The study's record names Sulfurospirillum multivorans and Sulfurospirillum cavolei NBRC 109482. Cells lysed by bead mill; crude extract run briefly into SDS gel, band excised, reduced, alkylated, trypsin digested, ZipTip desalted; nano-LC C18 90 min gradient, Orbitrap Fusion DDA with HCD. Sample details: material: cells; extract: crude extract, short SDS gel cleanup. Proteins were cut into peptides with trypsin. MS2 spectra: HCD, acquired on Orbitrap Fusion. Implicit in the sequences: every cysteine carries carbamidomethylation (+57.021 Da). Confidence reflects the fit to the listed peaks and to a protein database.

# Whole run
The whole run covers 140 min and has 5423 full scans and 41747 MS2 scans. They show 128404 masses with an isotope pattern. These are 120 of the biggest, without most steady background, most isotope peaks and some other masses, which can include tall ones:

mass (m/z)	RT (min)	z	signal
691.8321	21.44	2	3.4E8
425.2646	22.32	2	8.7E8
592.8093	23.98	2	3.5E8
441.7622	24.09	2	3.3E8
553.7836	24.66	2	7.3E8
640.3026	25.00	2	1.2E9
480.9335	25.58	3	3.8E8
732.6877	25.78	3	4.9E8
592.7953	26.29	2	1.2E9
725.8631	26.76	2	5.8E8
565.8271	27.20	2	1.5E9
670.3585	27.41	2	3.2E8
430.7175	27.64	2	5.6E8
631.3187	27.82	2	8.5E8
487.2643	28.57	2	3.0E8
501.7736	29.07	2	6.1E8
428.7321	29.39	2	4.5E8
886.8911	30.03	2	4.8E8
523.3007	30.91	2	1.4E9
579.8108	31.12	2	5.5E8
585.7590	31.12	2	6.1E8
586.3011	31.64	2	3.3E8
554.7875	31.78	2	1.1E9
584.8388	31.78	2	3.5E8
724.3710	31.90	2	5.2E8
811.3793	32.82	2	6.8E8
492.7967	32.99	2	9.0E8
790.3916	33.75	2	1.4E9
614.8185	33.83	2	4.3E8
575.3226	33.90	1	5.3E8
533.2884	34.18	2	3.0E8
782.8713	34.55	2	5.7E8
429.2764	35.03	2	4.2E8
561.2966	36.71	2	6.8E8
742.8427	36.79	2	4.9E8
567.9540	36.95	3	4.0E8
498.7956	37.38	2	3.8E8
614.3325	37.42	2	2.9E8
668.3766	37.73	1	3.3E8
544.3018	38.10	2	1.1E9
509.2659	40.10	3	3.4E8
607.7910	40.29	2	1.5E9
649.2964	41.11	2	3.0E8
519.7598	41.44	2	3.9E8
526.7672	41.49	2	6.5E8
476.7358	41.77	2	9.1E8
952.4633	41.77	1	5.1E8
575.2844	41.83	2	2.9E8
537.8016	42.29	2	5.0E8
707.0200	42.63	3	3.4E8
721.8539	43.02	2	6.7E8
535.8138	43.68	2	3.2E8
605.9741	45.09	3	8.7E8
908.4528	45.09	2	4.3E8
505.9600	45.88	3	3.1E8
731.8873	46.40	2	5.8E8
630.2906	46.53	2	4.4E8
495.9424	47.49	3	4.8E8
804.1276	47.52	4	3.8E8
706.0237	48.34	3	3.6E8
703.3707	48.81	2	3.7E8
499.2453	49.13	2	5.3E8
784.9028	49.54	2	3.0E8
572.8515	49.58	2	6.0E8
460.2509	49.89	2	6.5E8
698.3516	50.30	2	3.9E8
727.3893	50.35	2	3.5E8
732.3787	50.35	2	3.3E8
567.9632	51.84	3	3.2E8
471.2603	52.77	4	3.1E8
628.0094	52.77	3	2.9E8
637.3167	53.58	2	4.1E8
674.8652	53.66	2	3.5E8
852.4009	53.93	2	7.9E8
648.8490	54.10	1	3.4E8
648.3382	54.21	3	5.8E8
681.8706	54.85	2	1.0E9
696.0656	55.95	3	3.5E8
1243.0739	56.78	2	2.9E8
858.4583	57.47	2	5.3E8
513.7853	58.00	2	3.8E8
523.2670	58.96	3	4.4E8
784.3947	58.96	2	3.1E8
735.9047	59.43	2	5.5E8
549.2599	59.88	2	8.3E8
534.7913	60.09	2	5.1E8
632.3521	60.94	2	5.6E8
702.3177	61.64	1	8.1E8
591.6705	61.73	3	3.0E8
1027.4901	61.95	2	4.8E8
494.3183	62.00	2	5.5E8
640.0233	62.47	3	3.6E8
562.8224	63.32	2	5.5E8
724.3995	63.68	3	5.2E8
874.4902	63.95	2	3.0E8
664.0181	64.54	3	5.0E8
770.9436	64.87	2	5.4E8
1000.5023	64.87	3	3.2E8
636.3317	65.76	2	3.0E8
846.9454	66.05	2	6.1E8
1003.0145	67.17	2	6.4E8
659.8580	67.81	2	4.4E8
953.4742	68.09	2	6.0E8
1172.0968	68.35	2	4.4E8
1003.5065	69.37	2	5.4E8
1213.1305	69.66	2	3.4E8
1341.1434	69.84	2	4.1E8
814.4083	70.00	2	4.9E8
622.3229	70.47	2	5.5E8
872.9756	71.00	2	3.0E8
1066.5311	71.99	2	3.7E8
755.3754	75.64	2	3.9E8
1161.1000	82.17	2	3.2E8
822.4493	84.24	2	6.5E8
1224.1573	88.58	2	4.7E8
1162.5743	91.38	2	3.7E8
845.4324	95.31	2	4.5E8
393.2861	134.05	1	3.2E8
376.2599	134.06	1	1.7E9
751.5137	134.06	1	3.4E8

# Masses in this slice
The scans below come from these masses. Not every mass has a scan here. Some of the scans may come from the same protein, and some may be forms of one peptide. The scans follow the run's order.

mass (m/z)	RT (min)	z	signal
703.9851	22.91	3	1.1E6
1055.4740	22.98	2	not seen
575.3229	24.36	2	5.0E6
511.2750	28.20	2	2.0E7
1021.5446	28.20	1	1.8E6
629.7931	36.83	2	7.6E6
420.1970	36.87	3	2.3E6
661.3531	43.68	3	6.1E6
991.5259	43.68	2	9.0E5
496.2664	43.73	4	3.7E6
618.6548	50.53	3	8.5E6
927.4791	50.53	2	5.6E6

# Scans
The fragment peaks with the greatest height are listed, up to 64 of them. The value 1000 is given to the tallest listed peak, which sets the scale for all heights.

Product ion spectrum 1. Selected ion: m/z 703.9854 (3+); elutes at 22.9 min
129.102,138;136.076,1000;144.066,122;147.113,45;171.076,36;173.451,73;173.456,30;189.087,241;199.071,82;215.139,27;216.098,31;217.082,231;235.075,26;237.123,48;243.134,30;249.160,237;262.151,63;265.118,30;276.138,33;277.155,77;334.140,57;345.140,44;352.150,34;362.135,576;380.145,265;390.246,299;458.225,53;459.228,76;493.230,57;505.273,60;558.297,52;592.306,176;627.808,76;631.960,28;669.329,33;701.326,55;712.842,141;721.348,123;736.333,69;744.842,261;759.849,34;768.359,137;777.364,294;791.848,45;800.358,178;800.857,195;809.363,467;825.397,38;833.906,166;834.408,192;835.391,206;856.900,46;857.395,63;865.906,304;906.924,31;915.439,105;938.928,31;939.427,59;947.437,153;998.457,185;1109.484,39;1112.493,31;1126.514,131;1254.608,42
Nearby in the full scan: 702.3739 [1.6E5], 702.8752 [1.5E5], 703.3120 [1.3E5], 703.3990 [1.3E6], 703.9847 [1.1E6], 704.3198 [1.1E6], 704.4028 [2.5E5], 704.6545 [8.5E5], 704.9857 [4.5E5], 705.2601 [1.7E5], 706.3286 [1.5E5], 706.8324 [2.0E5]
Ranked matches:
  DTYIESM[+15.9949]KQYNESDSRK, probability 0.99
From: Periplasmic protein (SMUL_0841, A0AA86AKW7)
Peak identities:
y1-H2O+ 129.10
imm Y 136.08
y1+ 147.11
a2+ 189.09
b2-H2O+ 199.07
IE-CO internal 215.14
b2+ 217.08
SM[+15.9949] internal 235.08
TY-CO internal 237.12
IE internal 243.13
YI-CO internal 249.16
TY internal 265.12
M[+15.9949]K internal 276.14
YI internal 277.16
a3+ 352.15
b3-H2O+ 362.14
b3+ 380.15
y3+ 390.25
b4+ 493.23
y4+ 505.27
y5+ 592.31
y10++ 627.81
y15+++ 631.96
y11-CH4SO++ 669.33
y11++ 701.33
y12-CH4SO++ 712.84
y6+ 721.35
y12-NH3++ 736.33
y12++ 744.84
y13-CH4SO++ 777.36
y13-H2O++ 800.36
y13-NH3++ 800.86
y13++ 809.36
y14-CH4SO++ 833.91
y14-CH4SO++ isotope 834.41
y7+ 835.39
y14-H2O++ 856.90
y14-NH3++ 857.40
y14++ 865.91
y15-CH4SO++ 915.44
y15-NH3++ 938.93
y15-NH3++ isotope 939.43
y15++ 947.44
y8+ 998.46
y9-NH3+ 1109.48
b9+ 1112.49
y9+ 1126.51
y10+ 1254.61

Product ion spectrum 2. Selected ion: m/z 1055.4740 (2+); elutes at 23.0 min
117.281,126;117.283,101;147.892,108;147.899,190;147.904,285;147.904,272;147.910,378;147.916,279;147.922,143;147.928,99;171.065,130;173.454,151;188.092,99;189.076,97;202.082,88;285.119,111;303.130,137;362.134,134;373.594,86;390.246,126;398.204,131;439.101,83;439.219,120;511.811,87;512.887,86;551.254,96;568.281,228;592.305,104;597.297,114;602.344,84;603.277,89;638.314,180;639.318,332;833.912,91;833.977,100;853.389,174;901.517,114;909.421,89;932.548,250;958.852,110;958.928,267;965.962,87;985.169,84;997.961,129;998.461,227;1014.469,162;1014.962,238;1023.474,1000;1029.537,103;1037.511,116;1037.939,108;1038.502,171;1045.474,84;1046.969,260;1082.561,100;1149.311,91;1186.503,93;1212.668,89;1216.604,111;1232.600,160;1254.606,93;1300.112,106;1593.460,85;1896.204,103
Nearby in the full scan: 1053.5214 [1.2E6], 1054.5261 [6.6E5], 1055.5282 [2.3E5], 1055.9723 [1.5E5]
Same neutral mass as scan 1, at another charge and at about the same time. Shared peaks include that scan's y3+, y5+, y8+ and y10+.
Ranked matches:
  DTYIESM[+15.9949]KQYNESDSRK, probability 0.90
From: Periplasmic protein (SMUL_0841, A0AA86AKW7)
Peak identities:
b3-H2O+ 362.13
y3+ 390.25
y5+ 592.31
y16-CH4SO++ 965.96
y16++ 997.96
y8+ 998.46
p-CH4SO++ 1023.47
p-NH3++ 1046.97
y10+ 1254.61

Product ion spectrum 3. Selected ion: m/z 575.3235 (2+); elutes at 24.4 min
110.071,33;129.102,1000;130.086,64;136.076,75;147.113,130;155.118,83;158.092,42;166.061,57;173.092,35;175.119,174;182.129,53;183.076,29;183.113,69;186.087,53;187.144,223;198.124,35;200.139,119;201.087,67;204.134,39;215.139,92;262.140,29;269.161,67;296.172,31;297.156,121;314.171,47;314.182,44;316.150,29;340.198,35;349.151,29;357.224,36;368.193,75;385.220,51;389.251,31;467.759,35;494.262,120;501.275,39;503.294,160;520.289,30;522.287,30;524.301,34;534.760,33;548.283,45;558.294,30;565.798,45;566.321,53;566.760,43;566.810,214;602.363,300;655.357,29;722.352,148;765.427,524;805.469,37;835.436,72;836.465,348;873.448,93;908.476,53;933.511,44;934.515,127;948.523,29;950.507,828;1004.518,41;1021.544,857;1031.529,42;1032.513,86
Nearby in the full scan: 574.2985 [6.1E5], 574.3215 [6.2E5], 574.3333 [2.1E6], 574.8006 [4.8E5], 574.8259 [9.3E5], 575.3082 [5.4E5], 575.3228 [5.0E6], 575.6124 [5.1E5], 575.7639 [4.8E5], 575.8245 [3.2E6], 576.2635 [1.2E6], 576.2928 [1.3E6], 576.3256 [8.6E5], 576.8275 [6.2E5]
Ranked matches:
  KANAYVNTLR, probability 0.99
From: Periplasmic protein (SMUL_0841, A0AA86AKW7)
Peak identities:
imm Y 136.08
y1-NH3+ 158.09
y1+ 175.12
b2-H2O+ 182.13
b2-NH3+ 183.11
AN internal 186.09
TL-CO internal 187.14
b2+ 200.14
TL internal 215.14
b3-H2O+ 296.17
b3-NH3+ 297.16
b3+ 314.18
NAY internal 349.15
a4+ 357.22
b4-NH3+ 368.19
b4+ 385.22
y3+ 389.25
y4+ 503.29
a5+ 520.29
b5+ 548.28
p-H2O++ 566.32
p-NH3++ 566.81
y5+ 602.36
y6+ 765.43
y7+ 836.47
y8+ 950.51
y9-NH3+ 1004.52
y9+ 1021.54
Looks chimeric with: EALISNMKDK/2 at m/z 574.80, with y1+ 147.11, b2+ 201.09, y2+ 262.14, b3+ 314.17, y6+ 722.35, y7+ 835.44, y8+ 948.52

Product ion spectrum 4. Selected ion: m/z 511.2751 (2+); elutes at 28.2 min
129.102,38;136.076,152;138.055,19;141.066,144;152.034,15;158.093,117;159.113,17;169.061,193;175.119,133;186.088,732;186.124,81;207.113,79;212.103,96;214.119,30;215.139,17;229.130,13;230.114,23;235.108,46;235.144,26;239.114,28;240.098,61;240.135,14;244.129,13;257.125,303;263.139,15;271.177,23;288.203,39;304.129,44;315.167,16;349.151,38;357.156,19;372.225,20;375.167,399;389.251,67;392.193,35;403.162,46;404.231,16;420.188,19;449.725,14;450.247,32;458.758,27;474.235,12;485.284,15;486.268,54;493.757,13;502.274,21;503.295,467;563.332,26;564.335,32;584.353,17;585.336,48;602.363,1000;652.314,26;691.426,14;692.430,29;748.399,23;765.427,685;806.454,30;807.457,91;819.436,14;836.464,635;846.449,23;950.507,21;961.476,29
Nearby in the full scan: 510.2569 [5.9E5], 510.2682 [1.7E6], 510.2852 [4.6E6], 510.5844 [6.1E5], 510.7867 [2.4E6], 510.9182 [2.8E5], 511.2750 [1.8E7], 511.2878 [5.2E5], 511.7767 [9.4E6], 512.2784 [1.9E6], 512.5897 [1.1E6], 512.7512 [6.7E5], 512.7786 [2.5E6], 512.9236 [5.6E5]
Against scan 3, the neutral mass is about 128.10 Da lighter. The peaks in common include that scan's y1+, y3+, y4+, y5+, y6+, y7+ and y8+. Moved by the same mass: that scan's b3+ to 186.09 (b2+ here), b4+ to 257.13 (b3+ here), b5+ to 420.19 (b4+ here).
Ranked matches:
  ANAYVNTLR, probability 0.99
From: Periplasmic protein (SMUL_0841, A0AA86AKW7)
Peak identities:
imm Y 136.08
a2+ 158.09
b2-NH3+ 169.06
y1+ 175.12
b2+ 186.09
VN-CO internal 186.12
AY-CO internal 207.11
VN internal 214.12
TL internal 215.14
a3+ 229.13
AY internal 235.11
YV-CO internal 235.14
b3-H2O+ 239.11
b3-NH3+ 240.10
b3+ 257.13
YV internal 263.14
y2-NH3+ 271.18
y2+ 288.20
VNT internal 315.17
NAY internal 349.15
y3-NH3+ 372.23
y3+ 389.25
a4+ 392.19
b4-NH3+ 403.16
b4+ 420.19
y4-H2O+ 485.28
y4-NH3+ 486.27
p-H2O++ 502.27
y4+ 503.30
y5-H2O+ 584.35
y5-NH3+ 585.34
y5+ 602.36
y6-NH3+ 748.40
y6+ 765.43
y7-NH3+ 819.44
y7+ 836.46
y8+ 950.51

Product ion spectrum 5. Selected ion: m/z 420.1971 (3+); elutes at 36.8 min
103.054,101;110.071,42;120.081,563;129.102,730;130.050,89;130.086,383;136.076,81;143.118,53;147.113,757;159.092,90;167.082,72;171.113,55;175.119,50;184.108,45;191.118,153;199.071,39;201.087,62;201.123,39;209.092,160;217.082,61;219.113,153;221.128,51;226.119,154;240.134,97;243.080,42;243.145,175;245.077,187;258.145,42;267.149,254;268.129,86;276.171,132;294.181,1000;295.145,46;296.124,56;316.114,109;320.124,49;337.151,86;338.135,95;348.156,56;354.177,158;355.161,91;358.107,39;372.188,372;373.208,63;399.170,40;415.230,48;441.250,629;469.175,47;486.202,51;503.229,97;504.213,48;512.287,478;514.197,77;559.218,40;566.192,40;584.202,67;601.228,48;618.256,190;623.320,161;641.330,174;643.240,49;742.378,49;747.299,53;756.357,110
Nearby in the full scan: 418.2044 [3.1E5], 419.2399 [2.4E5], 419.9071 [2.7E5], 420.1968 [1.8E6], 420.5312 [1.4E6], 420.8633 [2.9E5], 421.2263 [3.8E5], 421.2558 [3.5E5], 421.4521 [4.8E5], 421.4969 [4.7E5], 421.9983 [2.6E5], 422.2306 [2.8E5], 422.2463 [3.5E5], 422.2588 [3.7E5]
Ranked matches:
  NKEMDEAFFK, probability 0.99
From: Periplasmic protein (SMUL_0841, A0AA86AKW7)
Peak identities:
imm F 120.08
y1-H2O+ 129.10
y1-NH3+ 130.09
y1+ 147.11
AF-CO internal 191.12
EA internal 201.09
DE-CO internal 217.08
AF internal 219.11
y3++ 221.13
b2-NH3+ 226.12
KE-H2O internal 240.13
b2+ 243.15
DE internal 245.08
KE internal 258.15
FF-CO internal 267.15
y2-H2O+ 276.17
y2+ 294.18
FF internal 295.15
DEA internal 316.11
EAF internal 348.16
b3-H2O+ 354.18
b3-NH3+ 355.16
b3+ 372.19
y3+ 441.25
b4-NH3+ 486.20
b4+ 503.23
KEMD internal 504.21
y4+ 512.29
b5-NH3+ 601.23
b5+ 618.26
y5-H2O+ 623.32
y5+ 641.33
b6+ 747.30
y6+ 756.36

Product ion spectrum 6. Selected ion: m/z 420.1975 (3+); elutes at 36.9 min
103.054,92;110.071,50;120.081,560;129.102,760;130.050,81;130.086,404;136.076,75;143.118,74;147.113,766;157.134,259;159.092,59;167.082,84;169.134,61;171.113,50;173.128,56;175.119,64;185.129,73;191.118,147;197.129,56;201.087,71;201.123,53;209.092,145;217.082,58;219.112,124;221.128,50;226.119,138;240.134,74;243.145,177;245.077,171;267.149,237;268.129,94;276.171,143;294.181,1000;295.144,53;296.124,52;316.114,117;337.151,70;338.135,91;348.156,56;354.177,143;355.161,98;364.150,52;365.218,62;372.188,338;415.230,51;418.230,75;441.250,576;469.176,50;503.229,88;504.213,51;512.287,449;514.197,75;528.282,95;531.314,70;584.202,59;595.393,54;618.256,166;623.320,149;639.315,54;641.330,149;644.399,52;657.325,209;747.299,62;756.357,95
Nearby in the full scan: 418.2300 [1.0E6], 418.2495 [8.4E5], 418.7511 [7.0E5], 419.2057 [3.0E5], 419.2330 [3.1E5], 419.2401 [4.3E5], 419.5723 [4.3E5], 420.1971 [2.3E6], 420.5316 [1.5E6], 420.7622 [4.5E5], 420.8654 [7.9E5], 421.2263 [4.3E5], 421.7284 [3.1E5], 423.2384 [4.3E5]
Same precursor as scan 5 and at about the same time. Recurring here: that scan's b6+, y1+, y2+, y3+, y3++, y4+, y5+ and y6+.
Ranked matches:
  NKEMDEAFFK, probability 0.99
From: Periplasmic protein (SMUL_0841, A0AA86AKW7)
Peak identities:
imm F 120.08
y1-H2O+ 129.10
y1-NH3+ 130.09
y1+ 147.11
AF-CO internal 191.12
EA internal 201.09
DE-CO internal 217.08
AF internal 219.11
y3++ 221.13
b2-NH3+ 226.12
b2+ 243.15
DE internal 245.08
FF-CO internal 267.15
y2-H2O+ 276.17
y2+ 294.18
FF internal 295.14
DEA internal 316.11
EAF internal 348.16
b3-H2O+ 354.18
b3-NH3+ 355.16
b3+ 372.19
y3+ 441.25
b4+ 503.23
KEMD internal 504.21
y4+ 512.29
b5+ 618.26
y5-H2O+ 623.32
y5+ 641.33
b6+ 747.30
y6+ 756.36

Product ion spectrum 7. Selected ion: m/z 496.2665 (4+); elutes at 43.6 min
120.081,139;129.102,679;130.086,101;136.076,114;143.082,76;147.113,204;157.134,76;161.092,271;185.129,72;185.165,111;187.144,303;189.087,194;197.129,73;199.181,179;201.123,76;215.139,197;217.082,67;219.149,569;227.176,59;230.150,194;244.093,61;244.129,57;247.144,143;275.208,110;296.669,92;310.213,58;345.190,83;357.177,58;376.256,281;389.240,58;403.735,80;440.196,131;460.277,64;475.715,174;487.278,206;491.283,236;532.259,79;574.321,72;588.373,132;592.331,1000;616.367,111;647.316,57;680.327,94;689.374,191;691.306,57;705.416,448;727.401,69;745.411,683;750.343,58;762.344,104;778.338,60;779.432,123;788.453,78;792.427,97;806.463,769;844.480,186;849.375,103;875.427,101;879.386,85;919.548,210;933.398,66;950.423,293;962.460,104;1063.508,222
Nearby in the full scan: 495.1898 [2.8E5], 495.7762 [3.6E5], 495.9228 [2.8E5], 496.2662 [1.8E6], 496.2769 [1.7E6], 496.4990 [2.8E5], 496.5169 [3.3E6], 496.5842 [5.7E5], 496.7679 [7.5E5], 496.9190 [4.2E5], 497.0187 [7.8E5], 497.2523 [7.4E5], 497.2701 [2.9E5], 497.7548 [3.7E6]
Ranked matches:
  TSDKFGNEALITITDTKK, probability 0.99
From: Periplasmic protein (SMUL_0841, A0AA86AKW7)
Peak identities:
imm F 120.08
y1-H2O+ 129.10
y1-NH3+ 130.09
y1+ 147.11
AL-CO internal 157.13
a2+ 161.09
AL internal 185.13
IT-CO internal 187.14
b2+ 189.09
IT-H2O internal 197.13
LI-CO internal 199.18
IT internal 215.14
TD internal 217.08
LI internal 227.18
TK internal 230.15
NE internal 244.09
DK internal 244.13
y2+ 275.21
y5++ 296.67
y3+ 376.26
y7++ 403.74
b8++ 440.20
y8++ 460.28
b9++ 475.72
y4+ 491.28
b10++ 532.26
y5-H2O+ 574.32
y5+ 592.33
y6+ 705.42
b7+ 750.34
y7-H2O+ 788.45
y7+ 806.46
b8+ 879.39
y8+ 919.55
b9-NH3+ 933.40
b9+ 950.42
b10+ 1063.51
Looks chimeric with: FVENILEK/2 at m/z 496.28, with b2+ 247.14, y3+ 389.24, y5+ 616.37, y6+ 745.41, y7+ 844.48

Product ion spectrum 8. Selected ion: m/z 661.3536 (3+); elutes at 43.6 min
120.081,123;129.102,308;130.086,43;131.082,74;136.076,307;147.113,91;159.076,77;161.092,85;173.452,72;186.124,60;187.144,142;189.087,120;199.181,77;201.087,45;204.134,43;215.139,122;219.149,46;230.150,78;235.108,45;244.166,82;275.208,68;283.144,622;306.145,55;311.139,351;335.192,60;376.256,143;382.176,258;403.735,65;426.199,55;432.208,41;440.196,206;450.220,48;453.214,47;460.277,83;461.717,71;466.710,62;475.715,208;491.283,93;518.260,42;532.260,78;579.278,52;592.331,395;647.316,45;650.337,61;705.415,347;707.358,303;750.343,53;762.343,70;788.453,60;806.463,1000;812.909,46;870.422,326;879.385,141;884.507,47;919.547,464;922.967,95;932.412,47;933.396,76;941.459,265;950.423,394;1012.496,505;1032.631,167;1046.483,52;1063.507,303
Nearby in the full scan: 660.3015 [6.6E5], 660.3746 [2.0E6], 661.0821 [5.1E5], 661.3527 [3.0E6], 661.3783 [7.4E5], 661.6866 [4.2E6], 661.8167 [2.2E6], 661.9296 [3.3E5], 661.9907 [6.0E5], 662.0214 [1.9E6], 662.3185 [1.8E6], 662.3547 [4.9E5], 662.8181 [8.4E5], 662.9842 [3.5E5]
The same neutral mass as scan 7, at another charge and at about the same time. Recurring here: scan 7's y3+, y4+, y5+, y6+, y7+, y7++, y8+ and y8++.
Ranked matches:
  TSDKFGNEALITITDTKK, probability 0.99
From: Periplasmic protein (SMUL_0841, A0AA86AKW7)
Peak identities:
imm F 120.08
y1-H2O+ 129.10
y1-NH3+ 130.09
y1+ 147.11
a2+ 161.09
IT-CO internal 187.14
b2+ 189.09
EA internal 201.09
IT internal 215.14
TK internal 230.15
y2+ 275.21
y3+ 376.26
y7++ 403.74
b4+ 432.21
b8++ 440.20
y8++ 460.28
b9-H2O++ 466.71
b9++ 475.72
y4+ 491.28
b10++ 532.26
b5+ 579.28
y5+ 592.33
y6+ 705.42
b7+ 750.34
y7-H2O+ 788.45
y7+ 806.46
b8+ 879.39
y8+ 919.55
b9-H2O+ 932.41
b9-NH3+ 933.40
b9+ 950.42
y9+ 1032.63
b10-NH3+ 1046.48
b10+ 1063.51
Looks chimeric with: FYAAYGSLDTSK/2 at m/z 661.82, with b2+ 311.14, y3+ 335.19, b3+ 382.18, y4+ 450.22, b4+ 453.21, y6+ 650.34, y7+ 707.36, y8+ 870.42, y9+ 941.46, y10+ 1012.50

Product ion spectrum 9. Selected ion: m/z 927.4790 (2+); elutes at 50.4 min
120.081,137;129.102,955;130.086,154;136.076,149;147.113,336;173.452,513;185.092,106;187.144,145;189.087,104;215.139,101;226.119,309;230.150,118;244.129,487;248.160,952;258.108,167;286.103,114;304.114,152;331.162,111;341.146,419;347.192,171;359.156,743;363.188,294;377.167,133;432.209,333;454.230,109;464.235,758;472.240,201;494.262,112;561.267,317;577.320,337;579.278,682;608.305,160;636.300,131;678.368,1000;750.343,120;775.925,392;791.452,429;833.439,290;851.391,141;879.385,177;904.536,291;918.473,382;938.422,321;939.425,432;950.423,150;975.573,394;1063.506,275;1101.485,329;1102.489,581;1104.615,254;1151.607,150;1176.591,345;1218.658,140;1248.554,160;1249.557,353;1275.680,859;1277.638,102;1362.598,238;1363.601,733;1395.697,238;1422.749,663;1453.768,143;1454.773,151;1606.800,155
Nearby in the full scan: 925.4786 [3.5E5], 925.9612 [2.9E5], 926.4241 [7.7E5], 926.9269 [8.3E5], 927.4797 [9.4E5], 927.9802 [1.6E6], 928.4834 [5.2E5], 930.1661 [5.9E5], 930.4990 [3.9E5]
Compared with scan 7, the neutral mass is about 128.09 Da lighter. The peaks in common include that scan's b2+, b7+, b8+, b9+, b10+ and y1+. Shifted by that mass: that scan's y3+ to 248.16 (y2+ here), y4+ to 363.19 (y3+ here), y5+ to 464.24 (y4+ here), y6+ to 577.32 (y5+ here), y7+ to 678.37 (y6+ here).
Ranked matches:
  TSDKFGNEALITITDTK, probability 0.99
From: Periplasmic protein (SMUL_0841, A0AA86AKW7)
Peak identities:
imm F 120.08
y1-H2O+ 129.10
y1-NH3+ 130.09
y1+ 147.11
IT-CO internal 187.14
b2+ 189.09
IT internal 215.14
y2-H2O+ 230.15
DK internal 244.13
y2+ 248.16
b3-H2O+ 286.10
b3+ 304.11
SDK internal 331.16
y3+ 363.19
b4+ 432.21
y4+ 464.24
b5-H2O+ 561.27
y5+ 577.32
b5+ 579.28
b6+ 636.30
y6+ 678.37
b7+ 750.34
y14++ 775.93
y7+ 791.45
y15++ 833.44
b8+ 879.39
y8+ 904.54
p-H2O++ 918.47
b9+ 950.42
y9+ 975.57
b10+ 1063.51
y10+ 1104.62
b11+ 1176.59
y11+ 1218.66
y12+ 1275.68
b12+ 1277.64
y13+ 1422.75
b15+ 1606.80
Looks chimeric with: SSTTINFYSNENFAEK/2 at m/z 926.42, with y3+ 347.19, b4+ 377.17, y4+ 494.26, y5+ 608.31, y7+ 851.39, y8+ 938.42, y9+ 1101.49, y10+ 1248.55, y11+ 1362.60

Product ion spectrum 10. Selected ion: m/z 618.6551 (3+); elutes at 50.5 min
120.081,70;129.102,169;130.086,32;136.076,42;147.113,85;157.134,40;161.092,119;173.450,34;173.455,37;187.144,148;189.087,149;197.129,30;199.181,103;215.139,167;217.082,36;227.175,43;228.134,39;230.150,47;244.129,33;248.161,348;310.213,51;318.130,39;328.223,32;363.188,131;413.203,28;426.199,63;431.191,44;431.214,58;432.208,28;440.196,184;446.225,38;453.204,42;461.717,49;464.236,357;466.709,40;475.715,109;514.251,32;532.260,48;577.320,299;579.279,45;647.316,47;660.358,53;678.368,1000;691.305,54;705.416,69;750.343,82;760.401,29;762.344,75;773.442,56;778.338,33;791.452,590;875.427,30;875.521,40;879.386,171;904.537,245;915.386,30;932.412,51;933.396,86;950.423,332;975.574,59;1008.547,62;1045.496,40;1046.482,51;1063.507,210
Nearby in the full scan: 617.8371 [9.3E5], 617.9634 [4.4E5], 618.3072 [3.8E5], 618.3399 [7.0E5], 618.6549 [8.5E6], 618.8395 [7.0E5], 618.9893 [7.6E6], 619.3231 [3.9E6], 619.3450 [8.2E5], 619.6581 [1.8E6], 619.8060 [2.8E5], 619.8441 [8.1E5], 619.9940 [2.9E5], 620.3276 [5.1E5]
Same neutral mass as scan 9, at another charge and at about the same time. Shared peaks include that scan's y2+, y3+, y4+, y5+, y6+, y7+, y8+ and y9+.
Ranked matches:
  TSDKFGNEALITITDTK, probability 0.99
From: Periplasmic protein (SMUL_0841, A0AA86AKW7)
Peak identities:
imm F 120.08
y1-H2O+ 129.10
y1-NH3+ 130.09
y1+ 147.11
a2+ 161.09
IT-CO internal 187.14
b2+ 189.09
IT-H2O internal 197.13
LI-CO internal 199.18
IT internal 215.14
TD internal 217.08
LI internal 227.18
y2-H2O+ 230.15
DK internal 244.13
y2+ 248.16
LIT-H2O internal 310.21
TDT internal 318.13
LIT internal 328.22
y3+ 363.19
b8-H2O++ 431.19
TITD internal 431.21
b4+ 432.21
b8++ 440.20
y4-H2O+ 446.23
y4+ 464.24
b9-H2O++ 466.71
b9++ 475.72
b10++ 532.26
y5+ 577.32
b5+ 579.28
y6-H2O+ 660.36
y6+ 678.37
b7+ 750.34
y7-H2O+ 773.44
y7+ 791.45
b8+ 879.39
y8+ 904.54
b9-H2O+ 932.41
b9-NH3+ 933.40
b9+ 950.42
y9+ 975.57
b10-H2O+ 1045.50
b10-NH3+ 1046.48
b10+ 1063.51

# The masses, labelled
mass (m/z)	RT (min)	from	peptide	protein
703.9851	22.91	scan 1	DTYIESM[+15.9949]KQYNESDSRK	Periplasmic protein (A0AA86AKW7)
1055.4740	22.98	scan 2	DTYIESM[+15.9949]KQYNESDSRK	Periplasmic protein (A0AA86AKW7)
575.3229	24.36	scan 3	KANAYVNTLR	Periplasmic protein (A0AA86AKW7)
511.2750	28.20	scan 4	ANAYVNTLR	Periplasmic protein (A0AA86AKW7)
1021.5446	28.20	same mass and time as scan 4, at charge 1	ANAYVNTLR	Periplasmic protein (A0AA86AKW7)
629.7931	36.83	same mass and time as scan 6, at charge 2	NKEMDEAFFK	Periplasmic protein (A0AA86AKW7)
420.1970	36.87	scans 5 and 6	NKEMDEAFFK	Periplasmic protein (A0AA86AKW7)
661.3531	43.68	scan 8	TSDKFGNEALITITDTKK	Periplasmic protein (A0AA86AKW7)
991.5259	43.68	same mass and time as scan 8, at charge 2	TSDKFGNEALITITDTKK	Periplasmic protein (A0AA86AKW7)
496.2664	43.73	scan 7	TSDKFGNEALITITDTKK	Periplasmic protein (A0AA86AKW7)
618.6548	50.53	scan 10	TSDKFGNEALITITDTK	Periplasmic protein (A0AA86AKW7)
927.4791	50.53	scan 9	TSDKFGNEALITITDTK	Periplasmic protein (A0AA86AKW7)

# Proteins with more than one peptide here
- Scans 1, 2, 3, 4, 5, 6, 7, 8, 9 and 10: 6 peptides of Periplasmic protein (SMUL_0841, A0AA86AKW7). These scans cover residues 89-98 and 116-159 of its 159 residues.